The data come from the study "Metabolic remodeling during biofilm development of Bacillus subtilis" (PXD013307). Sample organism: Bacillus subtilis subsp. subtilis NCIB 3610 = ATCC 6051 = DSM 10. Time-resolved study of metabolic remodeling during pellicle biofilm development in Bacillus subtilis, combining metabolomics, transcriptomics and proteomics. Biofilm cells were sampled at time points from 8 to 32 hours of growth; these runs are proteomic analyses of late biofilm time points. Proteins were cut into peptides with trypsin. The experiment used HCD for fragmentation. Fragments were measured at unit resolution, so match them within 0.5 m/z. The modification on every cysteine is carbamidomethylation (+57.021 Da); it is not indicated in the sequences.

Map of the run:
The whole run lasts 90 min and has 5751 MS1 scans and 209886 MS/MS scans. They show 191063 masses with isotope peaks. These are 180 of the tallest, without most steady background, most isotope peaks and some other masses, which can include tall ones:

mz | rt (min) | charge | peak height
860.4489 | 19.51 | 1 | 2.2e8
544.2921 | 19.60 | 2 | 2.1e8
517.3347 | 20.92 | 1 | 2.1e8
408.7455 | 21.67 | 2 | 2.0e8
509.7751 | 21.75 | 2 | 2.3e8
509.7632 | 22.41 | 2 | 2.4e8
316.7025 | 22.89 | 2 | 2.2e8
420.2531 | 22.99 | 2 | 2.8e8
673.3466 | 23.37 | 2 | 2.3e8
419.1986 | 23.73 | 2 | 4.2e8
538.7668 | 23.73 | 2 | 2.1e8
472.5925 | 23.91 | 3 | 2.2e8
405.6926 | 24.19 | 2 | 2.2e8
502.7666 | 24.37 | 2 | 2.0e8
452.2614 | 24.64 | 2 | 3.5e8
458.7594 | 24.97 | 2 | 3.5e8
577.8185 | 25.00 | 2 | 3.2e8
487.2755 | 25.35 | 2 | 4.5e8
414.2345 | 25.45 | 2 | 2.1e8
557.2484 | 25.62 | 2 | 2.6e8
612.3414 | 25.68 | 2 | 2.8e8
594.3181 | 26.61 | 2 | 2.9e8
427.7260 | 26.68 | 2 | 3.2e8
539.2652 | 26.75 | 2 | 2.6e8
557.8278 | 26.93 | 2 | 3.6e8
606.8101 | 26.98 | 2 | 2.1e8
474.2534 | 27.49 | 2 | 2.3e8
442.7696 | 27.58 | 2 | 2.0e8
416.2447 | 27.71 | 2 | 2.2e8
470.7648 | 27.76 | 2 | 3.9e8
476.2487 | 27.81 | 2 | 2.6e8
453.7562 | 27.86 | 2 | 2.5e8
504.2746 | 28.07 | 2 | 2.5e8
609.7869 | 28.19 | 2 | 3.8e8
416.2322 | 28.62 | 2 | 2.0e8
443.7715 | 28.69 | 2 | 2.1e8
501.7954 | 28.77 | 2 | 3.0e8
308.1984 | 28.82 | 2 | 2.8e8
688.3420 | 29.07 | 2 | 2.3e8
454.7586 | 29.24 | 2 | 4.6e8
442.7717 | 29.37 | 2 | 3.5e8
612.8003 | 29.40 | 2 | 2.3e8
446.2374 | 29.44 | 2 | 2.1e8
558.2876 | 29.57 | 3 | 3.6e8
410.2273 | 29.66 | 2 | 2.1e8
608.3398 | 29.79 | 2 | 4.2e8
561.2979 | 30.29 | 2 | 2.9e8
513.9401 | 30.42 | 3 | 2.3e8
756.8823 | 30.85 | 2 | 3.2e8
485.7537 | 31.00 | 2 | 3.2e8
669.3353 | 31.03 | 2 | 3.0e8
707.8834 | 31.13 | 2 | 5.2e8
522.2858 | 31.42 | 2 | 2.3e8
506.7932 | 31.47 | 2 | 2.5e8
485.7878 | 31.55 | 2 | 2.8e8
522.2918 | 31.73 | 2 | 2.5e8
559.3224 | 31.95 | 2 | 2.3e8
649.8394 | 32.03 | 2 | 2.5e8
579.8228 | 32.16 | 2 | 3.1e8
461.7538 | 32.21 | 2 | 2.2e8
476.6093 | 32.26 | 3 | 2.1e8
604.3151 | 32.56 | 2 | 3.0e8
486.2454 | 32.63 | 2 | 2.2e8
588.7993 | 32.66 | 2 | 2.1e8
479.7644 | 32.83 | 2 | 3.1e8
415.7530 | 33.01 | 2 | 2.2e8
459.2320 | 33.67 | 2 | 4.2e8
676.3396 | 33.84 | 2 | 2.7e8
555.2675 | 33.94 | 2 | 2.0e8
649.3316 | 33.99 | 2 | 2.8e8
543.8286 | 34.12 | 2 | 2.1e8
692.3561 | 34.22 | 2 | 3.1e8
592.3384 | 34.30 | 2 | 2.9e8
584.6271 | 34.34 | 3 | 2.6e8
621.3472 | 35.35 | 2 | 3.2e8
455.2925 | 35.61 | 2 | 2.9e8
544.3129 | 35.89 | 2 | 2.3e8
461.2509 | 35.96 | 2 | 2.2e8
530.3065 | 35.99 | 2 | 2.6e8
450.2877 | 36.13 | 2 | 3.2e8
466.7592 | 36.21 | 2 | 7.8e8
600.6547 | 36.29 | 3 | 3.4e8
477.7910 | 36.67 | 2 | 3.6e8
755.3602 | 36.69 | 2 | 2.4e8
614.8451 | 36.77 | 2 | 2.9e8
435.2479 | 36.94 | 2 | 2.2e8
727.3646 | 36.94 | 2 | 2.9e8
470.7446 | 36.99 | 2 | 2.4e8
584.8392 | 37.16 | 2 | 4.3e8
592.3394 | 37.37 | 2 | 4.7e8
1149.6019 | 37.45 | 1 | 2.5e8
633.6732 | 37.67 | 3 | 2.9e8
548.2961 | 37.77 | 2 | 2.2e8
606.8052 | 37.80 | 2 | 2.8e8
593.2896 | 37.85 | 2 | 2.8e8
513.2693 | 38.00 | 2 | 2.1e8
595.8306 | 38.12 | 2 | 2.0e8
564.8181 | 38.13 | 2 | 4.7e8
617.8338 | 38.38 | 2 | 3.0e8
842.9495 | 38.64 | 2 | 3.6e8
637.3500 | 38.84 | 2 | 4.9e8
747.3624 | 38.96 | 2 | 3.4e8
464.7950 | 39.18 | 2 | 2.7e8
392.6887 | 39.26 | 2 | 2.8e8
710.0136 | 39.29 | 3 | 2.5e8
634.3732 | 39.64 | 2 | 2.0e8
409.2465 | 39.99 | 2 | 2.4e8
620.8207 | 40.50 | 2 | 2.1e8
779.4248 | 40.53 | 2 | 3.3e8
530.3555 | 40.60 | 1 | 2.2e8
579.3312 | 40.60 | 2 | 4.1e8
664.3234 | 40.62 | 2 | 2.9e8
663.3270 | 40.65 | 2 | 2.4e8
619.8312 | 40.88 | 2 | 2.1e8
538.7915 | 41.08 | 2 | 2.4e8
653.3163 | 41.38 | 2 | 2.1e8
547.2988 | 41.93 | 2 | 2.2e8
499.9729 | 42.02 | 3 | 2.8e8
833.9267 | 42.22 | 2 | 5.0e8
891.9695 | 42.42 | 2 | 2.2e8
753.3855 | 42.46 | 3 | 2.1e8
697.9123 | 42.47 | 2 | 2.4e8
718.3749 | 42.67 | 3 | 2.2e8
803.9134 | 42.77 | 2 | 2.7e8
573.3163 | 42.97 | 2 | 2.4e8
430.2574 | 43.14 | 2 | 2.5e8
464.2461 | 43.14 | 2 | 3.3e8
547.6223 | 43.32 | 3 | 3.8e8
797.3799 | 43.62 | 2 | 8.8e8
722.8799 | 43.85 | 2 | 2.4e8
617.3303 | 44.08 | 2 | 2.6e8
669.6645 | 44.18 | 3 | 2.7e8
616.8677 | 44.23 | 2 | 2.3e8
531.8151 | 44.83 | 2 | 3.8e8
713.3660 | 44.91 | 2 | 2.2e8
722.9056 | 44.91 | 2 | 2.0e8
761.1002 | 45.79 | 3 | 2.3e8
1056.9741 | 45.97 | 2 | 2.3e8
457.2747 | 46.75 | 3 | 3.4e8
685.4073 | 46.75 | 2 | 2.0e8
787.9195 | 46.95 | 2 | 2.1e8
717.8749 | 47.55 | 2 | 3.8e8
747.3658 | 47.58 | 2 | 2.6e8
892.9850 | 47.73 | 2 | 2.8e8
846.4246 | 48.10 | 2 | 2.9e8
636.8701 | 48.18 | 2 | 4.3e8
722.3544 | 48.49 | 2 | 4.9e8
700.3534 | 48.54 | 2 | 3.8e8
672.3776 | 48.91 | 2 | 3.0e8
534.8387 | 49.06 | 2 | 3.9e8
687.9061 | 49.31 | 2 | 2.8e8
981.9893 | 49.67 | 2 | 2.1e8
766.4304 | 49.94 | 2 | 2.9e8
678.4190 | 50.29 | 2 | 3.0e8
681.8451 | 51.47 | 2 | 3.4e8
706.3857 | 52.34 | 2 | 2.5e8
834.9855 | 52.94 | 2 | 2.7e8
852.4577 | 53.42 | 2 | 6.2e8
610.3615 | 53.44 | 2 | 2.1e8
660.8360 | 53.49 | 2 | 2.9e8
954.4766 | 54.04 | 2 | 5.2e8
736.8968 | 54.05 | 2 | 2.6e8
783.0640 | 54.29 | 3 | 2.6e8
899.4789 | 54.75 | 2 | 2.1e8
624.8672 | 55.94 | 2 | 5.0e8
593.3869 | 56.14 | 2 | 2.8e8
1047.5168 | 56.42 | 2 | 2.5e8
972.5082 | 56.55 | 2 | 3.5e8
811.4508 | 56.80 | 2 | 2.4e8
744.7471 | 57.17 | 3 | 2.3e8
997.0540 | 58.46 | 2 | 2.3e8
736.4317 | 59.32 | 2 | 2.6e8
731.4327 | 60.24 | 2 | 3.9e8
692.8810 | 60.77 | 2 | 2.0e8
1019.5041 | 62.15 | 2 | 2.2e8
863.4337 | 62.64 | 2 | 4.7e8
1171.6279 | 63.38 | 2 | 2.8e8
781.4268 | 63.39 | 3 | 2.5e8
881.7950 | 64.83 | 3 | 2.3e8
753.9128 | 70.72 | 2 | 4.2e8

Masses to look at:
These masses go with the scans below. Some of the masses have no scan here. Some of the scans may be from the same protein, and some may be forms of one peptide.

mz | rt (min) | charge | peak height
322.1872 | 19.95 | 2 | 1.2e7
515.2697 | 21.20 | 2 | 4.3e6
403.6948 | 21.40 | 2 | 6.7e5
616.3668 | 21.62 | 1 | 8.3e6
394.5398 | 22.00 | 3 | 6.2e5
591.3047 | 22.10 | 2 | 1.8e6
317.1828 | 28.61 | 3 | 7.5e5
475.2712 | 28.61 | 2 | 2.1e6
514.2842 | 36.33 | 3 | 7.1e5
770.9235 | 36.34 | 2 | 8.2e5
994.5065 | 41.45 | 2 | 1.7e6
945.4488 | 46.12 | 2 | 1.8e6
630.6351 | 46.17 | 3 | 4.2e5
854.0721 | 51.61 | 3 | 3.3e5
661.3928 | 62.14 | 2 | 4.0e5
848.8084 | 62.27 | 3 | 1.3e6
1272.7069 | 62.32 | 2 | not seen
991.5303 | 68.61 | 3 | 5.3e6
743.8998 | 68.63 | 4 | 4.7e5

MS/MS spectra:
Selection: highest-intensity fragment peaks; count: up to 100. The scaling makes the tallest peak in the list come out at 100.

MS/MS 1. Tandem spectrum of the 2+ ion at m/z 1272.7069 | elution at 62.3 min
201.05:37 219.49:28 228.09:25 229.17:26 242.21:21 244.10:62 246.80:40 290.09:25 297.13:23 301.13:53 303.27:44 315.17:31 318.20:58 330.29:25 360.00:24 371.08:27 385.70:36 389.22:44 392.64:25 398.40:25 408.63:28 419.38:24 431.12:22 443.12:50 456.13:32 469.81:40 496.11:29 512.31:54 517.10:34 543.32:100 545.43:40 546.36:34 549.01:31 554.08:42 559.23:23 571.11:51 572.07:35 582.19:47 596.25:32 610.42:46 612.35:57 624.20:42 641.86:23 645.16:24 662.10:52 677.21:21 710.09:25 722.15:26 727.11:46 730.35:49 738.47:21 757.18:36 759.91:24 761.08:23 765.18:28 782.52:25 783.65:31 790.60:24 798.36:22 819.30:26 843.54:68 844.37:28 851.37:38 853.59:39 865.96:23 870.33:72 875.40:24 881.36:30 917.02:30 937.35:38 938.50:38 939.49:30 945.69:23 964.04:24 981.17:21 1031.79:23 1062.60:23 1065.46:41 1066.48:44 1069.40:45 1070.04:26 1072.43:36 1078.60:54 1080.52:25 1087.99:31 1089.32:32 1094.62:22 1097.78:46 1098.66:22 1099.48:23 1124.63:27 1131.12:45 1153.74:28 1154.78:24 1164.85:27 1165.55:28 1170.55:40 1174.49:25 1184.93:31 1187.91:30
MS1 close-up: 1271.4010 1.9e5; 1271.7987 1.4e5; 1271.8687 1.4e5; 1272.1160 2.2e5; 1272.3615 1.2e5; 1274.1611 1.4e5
Labelled peaks:
m/z 722.15: y6
m/z 937.35: y9 +GGT
m/z 1065.46: y10 +Q
m/z 244.10: b2 +KD
m/z 571.11: b5 +TLL
m/z 870.33: b8 +SVL
m/z 1097.78: b10 +NL
m/z 1080.52: b10-NH3
m/z 1098.66: b10 M+1
Proposed sequence: KDTLLSVLNLSPVVQGGTIAESFR
Conf.: 0.90
Protein: Uncharacterized protein YvbT (yvbT, O32254)

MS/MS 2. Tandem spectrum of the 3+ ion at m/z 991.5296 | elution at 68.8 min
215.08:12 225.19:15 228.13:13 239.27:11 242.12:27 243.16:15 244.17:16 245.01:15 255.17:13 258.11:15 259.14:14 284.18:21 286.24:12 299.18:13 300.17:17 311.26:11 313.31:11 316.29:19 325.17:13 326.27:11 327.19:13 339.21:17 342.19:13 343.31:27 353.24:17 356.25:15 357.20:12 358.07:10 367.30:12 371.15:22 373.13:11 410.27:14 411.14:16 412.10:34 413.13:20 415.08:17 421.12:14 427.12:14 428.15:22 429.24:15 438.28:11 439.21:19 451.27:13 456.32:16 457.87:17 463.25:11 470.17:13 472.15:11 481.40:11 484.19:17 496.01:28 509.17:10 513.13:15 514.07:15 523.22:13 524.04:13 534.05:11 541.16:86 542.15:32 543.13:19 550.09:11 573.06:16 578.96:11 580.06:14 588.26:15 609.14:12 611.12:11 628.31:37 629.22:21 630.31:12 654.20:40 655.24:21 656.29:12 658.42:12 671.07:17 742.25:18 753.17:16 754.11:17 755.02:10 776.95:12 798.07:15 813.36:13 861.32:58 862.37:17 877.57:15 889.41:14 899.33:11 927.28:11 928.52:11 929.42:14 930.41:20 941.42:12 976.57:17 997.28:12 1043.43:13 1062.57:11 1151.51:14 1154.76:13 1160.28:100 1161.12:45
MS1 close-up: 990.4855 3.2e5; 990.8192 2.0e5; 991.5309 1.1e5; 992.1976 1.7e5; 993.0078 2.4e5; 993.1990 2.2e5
Labelled peaks:
m/z 451.27: y3 +LYR
m/z 580.06: y4 +E
m/z 861.32: y7 +PAL
m/z 1160.28: y21^2
m/z 242.12: b3 +LAG
m/z 371.15: b4 +E
m/z 484.19: b5 +L
m/z 541.16: b6 +G
m/z 654.20: b7 +L
m/z 899.33: b18^2
m/z 523.22: b6-H2O
m/z 542.15: b6 M+1
m/z 655.24: b7 M+1
m/z 862.37: y7 M+1
Proposed sequence: LAGELGLPFAFAAHFSPANTVPALELYR
Conf.: 0.90
Protein: Uncharacterized protein YvbT (yvbT, O32254)

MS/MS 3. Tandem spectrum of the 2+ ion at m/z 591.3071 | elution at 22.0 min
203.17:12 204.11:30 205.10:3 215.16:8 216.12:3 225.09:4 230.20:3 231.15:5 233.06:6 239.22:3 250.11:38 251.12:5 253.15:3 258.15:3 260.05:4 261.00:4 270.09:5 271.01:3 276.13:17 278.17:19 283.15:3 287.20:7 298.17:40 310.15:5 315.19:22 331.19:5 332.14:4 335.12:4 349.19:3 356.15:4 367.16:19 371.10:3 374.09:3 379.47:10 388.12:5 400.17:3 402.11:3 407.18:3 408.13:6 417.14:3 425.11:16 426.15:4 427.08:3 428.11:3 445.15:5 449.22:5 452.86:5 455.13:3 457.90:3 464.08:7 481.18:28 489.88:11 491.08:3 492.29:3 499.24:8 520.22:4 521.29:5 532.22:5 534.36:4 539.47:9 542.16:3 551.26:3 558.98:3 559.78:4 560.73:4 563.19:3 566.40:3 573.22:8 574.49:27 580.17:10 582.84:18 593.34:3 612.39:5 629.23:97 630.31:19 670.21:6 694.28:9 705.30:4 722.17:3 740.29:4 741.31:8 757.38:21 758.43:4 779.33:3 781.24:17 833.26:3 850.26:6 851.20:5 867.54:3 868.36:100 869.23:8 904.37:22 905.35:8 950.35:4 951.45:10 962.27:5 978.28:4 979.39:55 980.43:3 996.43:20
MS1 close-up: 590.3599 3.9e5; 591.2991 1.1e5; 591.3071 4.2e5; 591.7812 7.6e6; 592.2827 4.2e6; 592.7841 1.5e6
Labelled peaks:
m/z 388.12: y3 +NVR
m/z 445.15: y4 +G
m/z 532.22: y5 +S
m/z 629.23: y6 +P
m/z 315.19: y6^2
m/z 757.38: y7 +K
m/z 379.47: y7^2
m/z 904.37: y8 +F
m/z 278.17: b2 +NY
m/z 425.11: b3 +F
m/z 371.10: y3-NH3
m/z 260.05: b2-H2O
m/z 407.18: b3-H2O
m/z 408.13: b3-NH3
m/z 250.11: a2
m/z 979.39: a9
m/z 426.15: b3 M+1
m/z 630.31: y6 M+1
m/z 758.43: y7 M+1
m/z 905.35: y8 M+1
Proposed sequence: NYFKPSGNVR
Conf.: 0.99
Protein: Uncharacterized protein YvbT (yvbT, O32254)

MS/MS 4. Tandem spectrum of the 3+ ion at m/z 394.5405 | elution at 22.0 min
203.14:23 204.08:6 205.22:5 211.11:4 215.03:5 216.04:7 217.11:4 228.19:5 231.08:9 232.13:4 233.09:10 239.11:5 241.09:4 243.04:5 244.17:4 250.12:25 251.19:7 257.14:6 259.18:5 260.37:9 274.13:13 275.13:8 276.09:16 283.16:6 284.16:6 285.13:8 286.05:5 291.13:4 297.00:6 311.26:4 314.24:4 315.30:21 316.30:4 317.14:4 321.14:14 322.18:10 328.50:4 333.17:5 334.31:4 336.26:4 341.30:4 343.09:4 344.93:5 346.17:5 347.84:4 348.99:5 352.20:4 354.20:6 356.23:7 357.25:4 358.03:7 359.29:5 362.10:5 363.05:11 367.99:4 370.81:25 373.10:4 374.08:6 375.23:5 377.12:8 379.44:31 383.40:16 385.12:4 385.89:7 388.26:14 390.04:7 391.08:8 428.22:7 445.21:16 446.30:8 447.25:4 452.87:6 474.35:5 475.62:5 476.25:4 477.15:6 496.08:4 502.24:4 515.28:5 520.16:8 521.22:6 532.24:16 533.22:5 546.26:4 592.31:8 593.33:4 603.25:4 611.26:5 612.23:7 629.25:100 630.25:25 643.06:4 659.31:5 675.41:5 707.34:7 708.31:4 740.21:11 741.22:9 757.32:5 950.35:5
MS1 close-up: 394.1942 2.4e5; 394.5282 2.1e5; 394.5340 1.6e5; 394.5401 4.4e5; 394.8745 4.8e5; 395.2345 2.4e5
The same neutral mass as scan 3, in a different charge state and at about the same time. Shared peaks include scan 3's y3, y4, y5, y6, y6^2, y7 and y7^2.
Labelled peaks:
m/z 274.13: y2 +VR
m/z 388.26: y3 +N
m/z 445.21: y4 +G
m/z 532.24: y5 +S
m/z 629.25: y6 +P
m/z 315.30: y6^2
m/z 757.32: y7 +K
m/z 379.44: y7^2
m/z 250.12: a2
m/z 533.22: y5 M+1
m/z 630.25: y6 M+1
Proposed sequence: NYFKPSGNVR
Conf.: 0.99
Protein: Uncharacterized protein YvbT (yvbT, O32254)

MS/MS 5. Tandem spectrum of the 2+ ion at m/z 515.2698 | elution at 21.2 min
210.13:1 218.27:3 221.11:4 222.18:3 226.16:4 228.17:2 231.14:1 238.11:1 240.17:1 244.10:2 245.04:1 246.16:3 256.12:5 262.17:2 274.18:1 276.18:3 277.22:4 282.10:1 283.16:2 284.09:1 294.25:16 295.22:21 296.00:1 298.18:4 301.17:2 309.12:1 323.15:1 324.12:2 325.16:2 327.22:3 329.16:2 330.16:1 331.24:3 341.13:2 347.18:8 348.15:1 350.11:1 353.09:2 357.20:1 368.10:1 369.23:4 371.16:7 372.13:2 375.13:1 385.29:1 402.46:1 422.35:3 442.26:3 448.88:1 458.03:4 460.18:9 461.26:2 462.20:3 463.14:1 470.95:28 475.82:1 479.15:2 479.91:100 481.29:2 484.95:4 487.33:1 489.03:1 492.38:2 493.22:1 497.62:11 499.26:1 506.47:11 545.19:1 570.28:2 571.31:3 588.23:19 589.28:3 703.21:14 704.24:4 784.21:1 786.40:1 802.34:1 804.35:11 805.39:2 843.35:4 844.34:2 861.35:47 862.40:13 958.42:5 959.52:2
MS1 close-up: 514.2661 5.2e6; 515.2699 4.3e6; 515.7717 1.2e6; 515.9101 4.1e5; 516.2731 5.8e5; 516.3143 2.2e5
Labelled peaks:
m/z 246.16: y2 +AR
m/z 347.18: y3 +T
m/z 460.18: y4 +L
m/z 588.23: y5 +Q
m/z 703.21: y6 +D
m/z 804.35: y7 +T
m/z 861.35: y8 +G
m/z 958.42: y9 +P
m/z 479.91: y9^2
m/z 226.16: b3 +APG
m/z 327.22: b4 +T
m/z 329.16: y3-H2O
m/z 571.31: y5-NH3
m/z 843.35: y8-H2O
m/z 470.95: y9-H2O^2
m/z 506.47: prec-H2O^2
m/z 461.26: y4 M+1
m/z 589.28: y5 M+1
m/z 704.24: y6 M+1
m/z 805.39: y7 M+1
m/z 862.40: y8 M+1
m/z 959.52: y9 M+1
Proposed sequence: APGTDQLTAR
Conf.: 0.99
Protein: Uncharacterized protein YvbT (yvbT, O32254)

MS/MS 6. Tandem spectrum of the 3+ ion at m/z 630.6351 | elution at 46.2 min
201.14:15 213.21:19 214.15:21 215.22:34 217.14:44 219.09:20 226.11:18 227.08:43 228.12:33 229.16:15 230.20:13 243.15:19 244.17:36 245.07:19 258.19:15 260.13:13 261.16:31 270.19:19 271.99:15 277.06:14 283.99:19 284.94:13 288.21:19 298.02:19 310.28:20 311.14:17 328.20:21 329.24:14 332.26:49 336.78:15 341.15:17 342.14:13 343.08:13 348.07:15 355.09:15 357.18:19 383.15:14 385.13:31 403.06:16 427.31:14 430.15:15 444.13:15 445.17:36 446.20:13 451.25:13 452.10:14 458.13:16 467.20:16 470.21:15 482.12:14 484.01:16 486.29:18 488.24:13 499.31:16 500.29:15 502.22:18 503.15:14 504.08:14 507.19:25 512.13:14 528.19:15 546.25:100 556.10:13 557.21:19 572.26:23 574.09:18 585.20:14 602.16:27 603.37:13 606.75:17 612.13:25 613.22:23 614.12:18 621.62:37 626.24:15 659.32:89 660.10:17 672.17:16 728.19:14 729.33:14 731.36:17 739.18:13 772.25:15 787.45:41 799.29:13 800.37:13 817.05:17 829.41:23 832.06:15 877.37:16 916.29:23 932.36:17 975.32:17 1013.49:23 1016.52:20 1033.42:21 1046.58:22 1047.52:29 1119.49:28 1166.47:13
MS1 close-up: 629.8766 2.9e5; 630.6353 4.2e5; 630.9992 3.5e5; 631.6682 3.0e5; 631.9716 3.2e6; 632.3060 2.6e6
Labelled peaks:
m/z 288.21: y2 +LR
m/z 546.25: y4 +EE
m/z 659.32: y5 +L
m/z 787.45: y6 +Q
m/z 1013.49: y8 +PE
m/z 507.19: y8^2
m/z 731.36: y12^2
m/z 832.06: y14^2 +NS
m/z 215.22: b4^2
m/z 486.29: b5 +G
m/z 877.37: b8 +EDF
m/z 270.19: y2-H2O
Proposed sequence: NINSGEDFPEQLEELR
Conf.: 0.99
Protein: Uncharacterized protein YvbT (yvbT, O32254)

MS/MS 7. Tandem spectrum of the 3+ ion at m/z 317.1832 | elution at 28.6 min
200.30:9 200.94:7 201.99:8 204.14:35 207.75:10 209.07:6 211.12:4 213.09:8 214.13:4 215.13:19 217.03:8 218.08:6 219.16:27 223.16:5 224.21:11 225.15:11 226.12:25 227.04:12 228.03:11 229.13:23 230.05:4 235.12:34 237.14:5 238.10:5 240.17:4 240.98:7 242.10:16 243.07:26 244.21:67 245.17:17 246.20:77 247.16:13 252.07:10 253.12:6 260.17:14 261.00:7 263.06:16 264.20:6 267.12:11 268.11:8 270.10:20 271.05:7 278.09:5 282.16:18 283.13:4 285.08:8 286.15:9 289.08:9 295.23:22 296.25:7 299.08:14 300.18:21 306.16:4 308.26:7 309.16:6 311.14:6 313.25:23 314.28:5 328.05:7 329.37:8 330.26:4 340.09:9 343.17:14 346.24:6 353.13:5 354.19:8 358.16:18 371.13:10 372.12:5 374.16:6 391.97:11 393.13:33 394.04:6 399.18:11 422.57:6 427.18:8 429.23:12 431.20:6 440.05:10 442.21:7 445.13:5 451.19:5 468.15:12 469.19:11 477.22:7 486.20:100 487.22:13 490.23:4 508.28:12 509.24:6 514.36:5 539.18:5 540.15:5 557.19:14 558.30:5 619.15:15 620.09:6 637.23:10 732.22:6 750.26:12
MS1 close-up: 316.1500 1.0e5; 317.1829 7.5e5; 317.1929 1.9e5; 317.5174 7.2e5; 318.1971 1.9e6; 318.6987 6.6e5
Labelled peaks:
m/z 246.20: y2 +VK
m/z 393.13: y3 +F
m/z 508.28: y4 +D
m/z 637.23: y5 +E
m/z 750.26: y6 +L
m/z 440.05: y7^2 +K
m/z 313.25: b3 +AKL
m/z 442.21: b4 +E
m/z 557.19: b5 +D
m/z 394.04: y3 M+1
m/z 509.24: y4 M+1
m/z 558.30: b5 M+1
Proposed sequence: AKLEDFVK
Conf.: 0.99
Protein: Uncharacterized protein YvbT (yvbT, O32254)

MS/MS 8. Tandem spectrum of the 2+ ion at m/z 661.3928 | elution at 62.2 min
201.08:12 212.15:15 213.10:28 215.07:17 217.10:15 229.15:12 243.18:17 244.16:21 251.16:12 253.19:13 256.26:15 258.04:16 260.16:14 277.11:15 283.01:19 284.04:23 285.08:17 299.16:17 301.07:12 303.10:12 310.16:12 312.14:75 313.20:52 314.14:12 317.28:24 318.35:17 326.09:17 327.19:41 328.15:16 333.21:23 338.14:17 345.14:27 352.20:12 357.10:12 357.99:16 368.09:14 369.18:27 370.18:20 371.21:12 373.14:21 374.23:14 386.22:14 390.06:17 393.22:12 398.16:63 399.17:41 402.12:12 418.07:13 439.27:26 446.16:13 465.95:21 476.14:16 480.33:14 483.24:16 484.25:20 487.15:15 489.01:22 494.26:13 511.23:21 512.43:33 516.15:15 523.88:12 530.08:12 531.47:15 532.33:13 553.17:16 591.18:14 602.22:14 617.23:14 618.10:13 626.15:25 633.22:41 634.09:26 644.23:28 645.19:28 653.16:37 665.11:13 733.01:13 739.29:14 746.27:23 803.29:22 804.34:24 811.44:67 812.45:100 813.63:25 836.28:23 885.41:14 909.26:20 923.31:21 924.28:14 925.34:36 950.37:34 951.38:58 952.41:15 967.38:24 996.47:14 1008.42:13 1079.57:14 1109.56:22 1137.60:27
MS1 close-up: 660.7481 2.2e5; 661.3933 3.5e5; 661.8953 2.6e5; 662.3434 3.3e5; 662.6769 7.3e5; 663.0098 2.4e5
Labelled peaks:
m/z 260.16: y2 +LK
m/z 373.14: y3 +L
m/z 811.44: y7
m/z 1109.56: y10 +NAL
m/z 213.10: b2 +DP
m/z 327.19: b3 +N
m/z 398.16: b4 +A
m/z 511.23: b5 +L
m/z 836.28: b8 +PID
m/z 310.16: b3-NH3
m/z 494.26: b5-NH3
m/z 299.16: a3
m/z 483.24: a5
Proposed sequence: DPNALPIDLLLK
Conf.: 0.99
Protein: Putative protein YfkA (yfkA, O34400)

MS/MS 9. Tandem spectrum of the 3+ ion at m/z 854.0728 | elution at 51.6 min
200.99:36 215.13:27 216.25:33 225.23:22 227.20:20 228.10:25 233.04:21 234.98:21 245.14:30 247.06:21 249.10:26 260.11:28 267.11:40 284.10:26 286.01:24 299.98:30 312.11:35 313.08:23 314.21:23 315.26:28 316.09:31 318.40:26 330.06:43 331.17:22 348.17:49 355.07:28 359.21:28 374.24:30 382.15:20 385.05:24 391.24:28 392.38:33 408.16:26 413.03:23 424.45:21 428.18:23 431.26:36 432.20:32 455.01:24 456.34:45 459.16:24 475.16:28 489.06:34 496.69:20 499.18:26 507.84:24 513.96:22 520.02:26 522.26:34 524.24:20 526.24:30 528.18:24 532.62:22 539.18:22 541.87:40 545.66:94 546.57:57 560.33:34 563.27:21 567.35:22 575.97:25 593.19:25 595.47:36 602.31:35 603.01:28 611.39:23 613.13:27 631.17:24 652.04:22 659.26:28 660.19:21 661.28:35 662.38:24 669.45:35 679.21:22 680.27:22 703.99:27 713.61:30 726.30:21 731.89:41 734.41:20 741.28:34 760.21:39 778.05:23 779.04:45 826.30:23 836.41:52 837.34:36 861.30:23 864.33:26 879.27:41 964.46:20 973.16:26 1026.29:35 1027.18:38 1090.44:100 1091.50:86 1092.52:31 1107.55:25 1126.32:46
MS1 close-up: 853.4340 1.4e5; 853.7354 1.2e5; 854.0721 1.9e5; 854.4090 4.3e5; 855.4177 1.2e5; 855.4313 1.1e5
Labelled peaks:
m/z 260.11: y2 +LK
m/z 602.31: y6
m/z 864.33: y8 +M[Oxidation]D
m/z 1090.44: y10 +PE
m/z 611.39: y11^2 +M
m/z 267.11: b2 +EH
m/z 679.21: b6
m/z 879.27: b8 +VT
m/z 563.27: b10^2 +MD
m/z 249.10: b2-H2O
m/z 861.30: b8-H2O
m/z 1091.50: y10 M+1
Proposed sequence: EHSPDLVTMDITMPEM[Oxidation]DGITALK
Conf.: 0.95
Protein: Chemotaxis protein CheY (cheY, P24072)

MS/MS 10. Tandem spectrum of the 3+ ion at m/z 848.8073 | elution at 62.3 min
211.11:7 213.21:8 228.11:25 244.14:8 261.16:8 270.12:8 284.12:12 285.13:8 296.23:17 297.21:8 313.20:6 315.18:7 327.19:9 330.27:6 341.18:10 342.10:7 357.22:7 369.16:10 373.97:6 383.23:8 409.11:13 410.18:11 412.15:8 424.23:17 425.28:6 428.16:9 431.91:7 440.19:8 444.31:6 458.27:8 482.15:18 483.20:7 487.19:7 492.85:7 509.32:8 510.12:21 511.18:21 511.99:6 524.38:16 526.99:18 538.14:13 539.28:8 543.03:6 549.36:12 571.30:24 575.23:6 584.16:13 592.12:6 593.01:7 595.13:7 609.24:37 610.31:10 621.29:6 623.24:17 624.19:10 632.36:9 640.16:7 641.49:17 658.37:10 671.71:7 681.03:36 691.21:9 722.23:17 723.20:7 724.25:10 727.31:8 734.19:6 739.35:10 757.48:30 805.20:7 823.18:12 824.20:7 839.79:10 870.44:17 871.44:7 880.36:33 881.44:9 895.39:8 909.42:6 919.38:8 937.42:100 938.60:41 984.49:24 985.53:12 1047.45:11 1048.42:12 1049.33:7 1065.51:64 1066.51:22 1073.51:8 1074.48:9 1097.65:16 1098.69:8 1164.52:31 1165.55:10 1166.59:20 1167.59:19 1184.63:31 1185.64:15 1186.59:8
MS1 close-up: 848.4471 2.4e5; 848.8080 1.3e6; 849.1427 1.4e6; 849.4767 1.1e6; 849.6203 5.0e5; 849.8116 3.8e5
The same neutral mass as scan 1, at another charge and at about the same time. Recurring here: that scan's b2, b5, b8, b10, y6, y9 and y10.
Labelled peaks:
m/z 409.11: y3 +SFR
m/z 538.14: y4 +E
m/z 609.24: y5 +A
m/z 722.23: y6 +I
m/z 412.15: y7^2 +T
m/z 880.36: y8 +G
m/z 937.42: y9 +G
m/z 1065.51: y10 +Q
m/z 1164.52: y11 +V
m/z 681.03: y13^2 +PV
m/z 724.25: y14^2 +S
m/z 244.14: b2 +KD
m/z 458.27: b4 +TL
m/z 571.30: b5 +L
m/z 658.37: b6 +S
m/z 757.48: b7 +V
m/z 870.44: b8 +L
m/z 984.49: b9 +N
m/z 492.85: b9^2
m/z 1097.65: b10 +L
m/z 549.36: b10^2
m/z 1184.63: b11 +S
m/z 641.49: b12^2 +P
m/z 919.38: y9-H2O
m/z 1047.45: y10-H2O
m/z 1048.42: y10-NH3
m/z 327.19: b3-H2O
m/z 440.19: b4-H2O
m/z 739.35: b7-H2O
m/z 1166.59: b11-H2O
m/z 632.36: y12^2 or b12-H2O^2
m/z 610.31: y5 M+1
m/z 723.20: y6 M+1
m/z 871.44: b8 M+1
m/z 881.44: y8 M+1
m/z 938.60: y9 M+1
m/z 985.53: b9 M+1
m/z 1049.33: y10-NH3 M+1
m/z 1066.51: y10 M+1
m/z 1098.69: b10 M+1
m/z 1165.55: y11 M+1
Proposed sequence: KDTLLSVLNLSPVVQGGTIAESFR
Conf.: 0.99
Protein: Uncharacterized protein YvbT (yvbT, O32254)

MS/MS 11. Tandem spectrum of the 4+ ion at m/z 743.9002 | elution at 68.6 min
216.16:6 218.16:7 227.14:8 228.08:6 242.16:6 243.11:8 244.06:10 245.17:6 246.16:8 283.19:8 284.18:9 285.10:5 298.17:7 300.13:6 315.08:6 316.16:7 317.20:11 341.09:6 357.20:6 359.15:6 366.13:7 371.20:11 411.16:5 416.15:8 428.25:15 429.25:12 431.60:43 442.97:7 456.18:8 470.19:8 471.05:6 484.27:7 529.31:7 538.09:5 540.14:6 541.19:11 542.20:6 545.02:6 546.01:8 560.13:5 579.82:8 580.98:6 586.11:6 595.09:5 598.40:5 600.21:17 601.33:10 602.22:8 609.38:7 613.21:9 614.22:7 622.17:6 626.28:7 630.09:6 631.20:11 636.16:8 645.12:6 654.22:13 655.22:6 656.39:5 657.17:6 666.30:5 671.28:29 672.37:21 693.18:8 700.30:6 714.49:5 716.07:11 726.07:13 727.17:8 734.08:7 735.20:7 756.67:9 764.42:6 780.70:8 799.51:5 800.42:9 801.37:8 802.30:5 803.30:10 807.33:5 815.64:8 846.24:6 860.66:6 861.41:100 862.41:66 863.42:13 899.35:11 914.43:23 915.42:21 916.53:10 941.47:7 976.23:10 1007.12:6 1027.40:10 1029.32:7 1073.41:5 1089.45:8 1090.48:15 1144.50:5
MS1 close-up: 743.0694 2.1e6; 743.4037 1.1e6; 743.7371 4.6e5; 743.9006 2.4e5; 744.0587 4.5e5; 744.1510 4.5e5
The same neutral mass as scan 2, in a different charge state and at about the same time. The peaks in common include scan 2's b3, b4, b5, b6, b7, b18^2 and y7.
Labelled peaks:
m/z 693.18: y5
m/z 764.42: y6 +A
m/z 861.41: y7 +P
m/z 431.60: y7^2
m/z 716.07: y13^2
m/z 242.16: b3 +LAG
m/z 371.20: b4 +E
m/z 484.27: b5 +L
m/z 541.19: b6 +G
m/z 654.22: b7 +L
m/z 815.64: b16^2
m/z 899.35: b18^2 +PA
m/z 1007.12: b20^2 +NT
m/z 456.18: a5
m/z 655.22: b7 M+1
m/z 862.41: y7 M+1
Proposed sequence: LAGELGLPFAFAAHFSPANTVPALELYR
Conf.: 0.90
Protein: Uncharacterized protein YvbT (yvbT, O32254)

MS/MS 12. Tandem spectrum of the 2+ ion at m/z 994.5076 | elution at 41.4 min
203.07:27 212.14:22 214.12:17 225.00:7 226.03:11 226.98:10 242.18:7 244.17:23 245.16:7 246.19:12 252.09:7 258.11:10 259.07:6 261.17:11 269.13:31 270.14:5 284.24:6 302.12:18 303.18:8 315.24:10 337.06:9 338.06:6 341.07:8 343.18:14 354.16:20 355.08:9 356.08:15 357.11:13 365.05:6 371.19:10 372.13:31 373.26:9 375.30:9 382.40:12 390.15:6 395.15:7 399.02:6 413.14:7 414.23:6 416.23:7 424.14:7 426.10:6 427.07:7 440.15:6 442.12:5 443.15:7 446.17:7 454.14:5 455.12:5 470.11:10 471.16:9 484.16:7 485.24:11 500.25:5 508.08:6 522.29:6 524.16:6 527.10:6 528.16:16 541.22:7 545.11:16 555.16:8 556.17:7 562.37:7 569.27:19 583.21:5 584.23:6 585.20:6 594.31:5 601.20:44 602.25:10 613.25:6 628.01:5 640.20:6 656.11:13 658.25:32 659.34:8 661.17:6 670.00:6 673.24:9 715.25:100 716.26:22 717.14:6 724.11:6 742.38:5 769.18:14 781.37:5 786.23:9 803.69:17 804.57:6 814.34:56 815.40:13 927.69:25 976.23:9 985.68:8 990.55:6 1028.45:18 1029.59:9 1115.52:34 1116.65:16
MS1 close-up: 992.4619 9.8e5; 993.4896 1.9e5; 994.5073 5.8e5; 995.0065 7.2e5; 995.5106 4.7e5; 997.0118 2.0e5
Labelled peaks:
m/z 246.19: y2 +VK
m/z 601.20: y5 +PEE
m/z 658.25: y6 +G
m/z 715.25: y7 +G
m/z 814.34: y8 +V
m/z 1028.45: y10 +TI
m/z 1115.52: y11 +S
m/z 203.07: b2 +AM
m/z 302.12: b3 +V
m/z 416.23: b4 +N
m/z 545.11: b5 +E
m/z 673.24: b6 +Q
m/z 786.23: b7 +L
m/z 583.21: y5-H2O
m/z 584.23: y5-NH3
m/z 640.20: y6-H2O
m/z 399.02: b4-NH3
m/z 527.10: b5-H2O
m/z 528.16: b5-NH3
m/z 656.11: b6-NH3
m/z 769.18: b7-NH3
m/z 985.68: prec-H2O^2
m/z 602.25: y5 M+1
m/z 659.34: y6 M+1
m/z 716.26: y7 M+1
m/z 815.40: y8 M+1
m/z 1029.59: y10 M+1
m/z 1116.65: y11 M+1
Proposed sequence: AMVNEQLSSTIVGGPEEVK
Conf.: 0.99
Protein: Uncharacterized protein YvbT (yvbT, O32254)

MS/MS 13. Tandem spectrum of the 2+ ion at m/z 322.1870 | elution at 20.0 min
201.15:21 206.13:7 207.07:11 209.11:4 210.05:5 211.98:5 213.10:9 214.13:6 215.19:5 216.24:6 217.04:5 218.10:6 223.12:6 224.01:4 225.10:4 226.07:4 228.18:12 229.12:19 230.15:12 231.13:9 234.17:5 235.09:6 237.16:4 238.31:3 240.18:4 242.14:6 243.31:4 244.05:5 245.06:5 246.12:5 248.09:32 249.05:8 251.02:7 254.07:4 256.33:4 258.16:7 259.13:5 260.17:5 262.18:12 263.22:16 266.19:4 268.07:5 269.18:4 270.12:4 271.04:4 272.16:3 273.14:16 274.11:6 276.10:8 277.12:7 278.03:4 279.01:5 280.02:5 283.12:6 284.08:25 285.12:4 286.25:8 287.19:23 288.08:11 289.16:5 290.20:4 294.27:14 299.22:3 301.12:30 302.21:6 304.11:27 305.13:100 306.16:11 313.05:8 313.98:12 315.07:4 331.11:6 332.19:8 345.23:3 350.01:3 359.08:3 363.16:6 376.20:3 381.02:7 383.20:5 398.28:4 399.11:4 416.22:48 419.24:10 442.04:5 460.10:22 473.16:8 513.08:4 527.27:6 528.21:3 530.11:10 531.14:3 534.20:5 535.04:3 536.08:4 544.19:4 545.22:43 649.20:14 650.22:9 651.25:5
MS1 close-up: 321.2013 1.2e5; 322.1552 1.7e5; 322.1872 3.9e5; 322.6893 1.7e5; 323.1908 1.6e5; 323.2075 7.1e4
Labelled peaks: none made
Proposed sequence: no reliable match

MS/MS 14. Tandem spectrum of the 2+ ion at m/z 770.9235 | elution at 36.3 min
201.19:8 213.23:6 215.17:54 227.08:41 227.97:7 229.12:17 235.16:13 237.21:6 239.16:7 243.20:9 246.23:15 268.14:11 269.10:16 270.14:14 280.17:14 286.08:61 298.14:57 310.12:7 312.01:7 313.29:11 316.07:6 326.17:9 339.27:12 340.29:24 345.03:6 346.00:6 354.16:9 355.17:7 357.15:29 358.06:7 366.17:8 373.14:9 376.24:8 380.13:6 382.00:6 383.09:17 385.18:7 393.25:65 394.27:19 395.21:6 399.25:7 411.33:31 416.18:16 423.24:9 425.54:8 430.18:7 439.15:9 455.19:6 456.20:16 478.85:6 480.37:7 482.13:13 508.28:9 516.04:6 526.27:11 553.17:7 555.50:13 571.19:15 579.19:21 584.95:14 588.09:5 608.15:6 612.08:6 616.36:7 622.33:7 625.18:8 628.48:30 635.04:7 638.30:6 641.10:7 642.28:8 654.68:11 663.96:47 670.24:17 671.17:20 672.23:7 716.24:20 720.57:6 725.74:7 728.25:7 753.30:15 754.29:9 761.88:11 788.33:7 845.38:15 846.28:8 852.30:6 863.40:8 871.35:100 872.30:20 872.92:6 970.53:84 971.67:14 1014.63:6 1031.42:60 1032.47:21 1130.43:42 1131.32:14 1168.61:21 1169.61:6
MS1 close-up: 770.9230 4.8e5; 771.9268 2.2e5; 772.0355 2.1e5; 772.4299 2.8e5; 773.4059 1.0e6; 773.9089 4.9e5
Labelled peaks:
m/z 246.23: y2 +AR
m/z 393.25: y3 +F
m/z 508.28: y4 +D
m/z 671.17: y5 +Y
m/z 871.35: y7 +VT
m/z 970.53: y8 +V
m/z 1168.61: y9 +K[Butyryl]
m/z 584.95: y9^2
m/z 628.48: y10^2 +S
m/z 663.96: y11^2 +A
m/z 215.17: b2 +TI
m/z 286.08: b3 +A
m/z 373.14: b4 +S
m/z 571.19: b5 +K[Butyryl]
m/z 670.24: b6 +V
m/z 229.12: y2-NH3
m/z 268.14: b3-H2O
m/z 553.17: b5-H2O
m/z 345.03: a4
m/z 761.88: prec-H2O^2
m/z 394.27: y3 M+1
m/z 672.23: y5 M+1
m/z 872.30: y7 M+1
m/z 971.67: y8 M+1
m/z 1169.61: y9 M+1
Proposed sequence: TIASK[Butyryl]VVTYDFAR
Conf.: 0.90
Protein: Isocitrate dehydrogenase [NADP] (icd, P39126)

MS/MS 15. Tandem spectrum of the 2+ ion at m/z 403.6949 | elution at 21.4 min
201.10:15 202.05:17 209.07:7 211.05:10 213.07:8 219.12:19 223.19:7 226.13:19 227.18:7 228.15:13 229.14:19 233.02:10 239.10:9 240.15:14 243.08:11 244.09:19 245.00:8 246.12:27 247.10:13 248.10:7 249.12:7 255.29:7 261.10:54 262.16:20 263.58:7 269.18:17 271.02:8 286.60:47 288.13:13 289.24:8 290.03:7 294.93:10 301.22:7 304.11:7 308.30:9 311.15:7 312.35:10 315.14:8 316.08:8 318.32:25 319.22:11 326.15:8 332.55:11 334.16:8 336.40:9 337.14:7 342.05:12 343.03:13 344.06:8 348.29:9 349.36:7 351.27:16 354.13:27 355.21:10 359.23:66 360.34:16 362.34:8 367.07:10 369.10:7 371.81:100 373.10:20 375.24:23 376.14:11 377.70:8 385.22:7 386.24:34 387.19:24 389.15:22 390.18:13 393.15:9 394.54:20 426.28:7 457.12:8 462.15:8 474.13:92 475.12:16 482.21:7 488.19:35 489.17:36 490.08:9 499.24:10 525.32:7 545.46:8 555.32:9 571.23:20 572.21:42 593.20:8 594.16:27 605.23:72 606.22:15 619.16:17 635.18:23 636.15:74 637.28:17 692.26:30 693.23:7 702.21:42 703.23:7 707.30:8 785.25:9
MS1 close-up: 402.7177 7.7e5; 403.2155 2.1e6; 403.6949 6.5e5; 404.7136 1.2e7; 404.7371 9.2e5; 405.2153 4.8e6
Labelled peaks:
m/z 246.12: y2 +AR
m/z 359.23: y3 +L
m/z 474.13: y4 +D
m/z 605.23: y5 +M
m/z 692.26: y6 +S
m/z 202.05: b2 +NS
m/z 315.14: b3-H2O
m/z 394.54: prec-H2O^2
m/z 360.34: y3 M+1
m/z 475.12: y4 M+1
m/z 606.22: y5 M+1
m/z 693.23: y6 M+1
Proposed sequence: NSMDLAR
Conf.: 0.98
Protein: Uncharacterized protein YvbT (yvbT, O32254)

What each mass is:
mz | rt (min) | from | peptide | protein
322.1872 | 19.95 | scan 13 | unknown | -
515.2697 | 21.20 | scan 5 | APGTDQLTAR | yvbT
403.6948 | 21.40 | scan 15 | NSMDLAR | yvbT
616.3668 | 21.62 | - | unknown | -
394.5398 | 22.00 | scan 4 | NYFKPSGNVR | yvbT
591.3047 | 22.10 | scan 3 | NYFKPSGNVR | yvbT
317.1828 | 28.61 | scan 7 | AKLEDFVK | yvbT
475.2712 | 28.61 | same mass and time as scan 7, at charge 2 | AKLEDFVK | yvbT
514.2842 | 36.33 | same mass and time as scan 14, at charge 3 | TIASK[Butyryl]VVTYDFAR | icd
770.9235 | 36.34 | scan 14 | TIASK[Butyryl]VVTYDFAR | icd
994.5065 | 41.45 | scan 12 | AMVNEQLSSTIVGGPEEVK | yvbT
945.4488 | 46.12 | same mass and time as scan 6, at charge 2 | NINSGEDFPEQLEELR | yvbT
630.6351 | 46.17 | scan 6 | NINSGEDFPEQLEELR | yvbT
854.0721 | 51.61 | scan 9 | EHSPDLVTMDITMPEM[Oxidation]DGITALK | cheY
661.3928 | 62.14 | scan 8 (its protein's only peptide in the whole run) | DPNALPIDLLLK | yfkA (rests on one peptide)
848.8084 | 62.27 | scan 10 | KDTLLSVLNLSPVVQGGTIAESFR | yvbT
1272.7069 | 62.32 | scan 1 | KDTLLSVLNLSPVVQGGTIAESFR | yvbT
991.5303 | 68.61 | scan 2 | LAGELGLPFAFAAHFSPANTVPALELYR | yvbT
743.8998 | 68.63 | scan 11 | LAGELGLPFAFAAHFSPANTVPALELYR | yvbT

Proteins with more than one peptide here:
- Scans 1, 2, 3, 4, 5, 6, 7, 10, 11, 12 and 15: 8 peptides of Uncharacterized protein YvbT (yvbT, O32254). These scans cover residues 7-37, 116-125, 130-155, 182-209 and 277-303 of its 336 residues.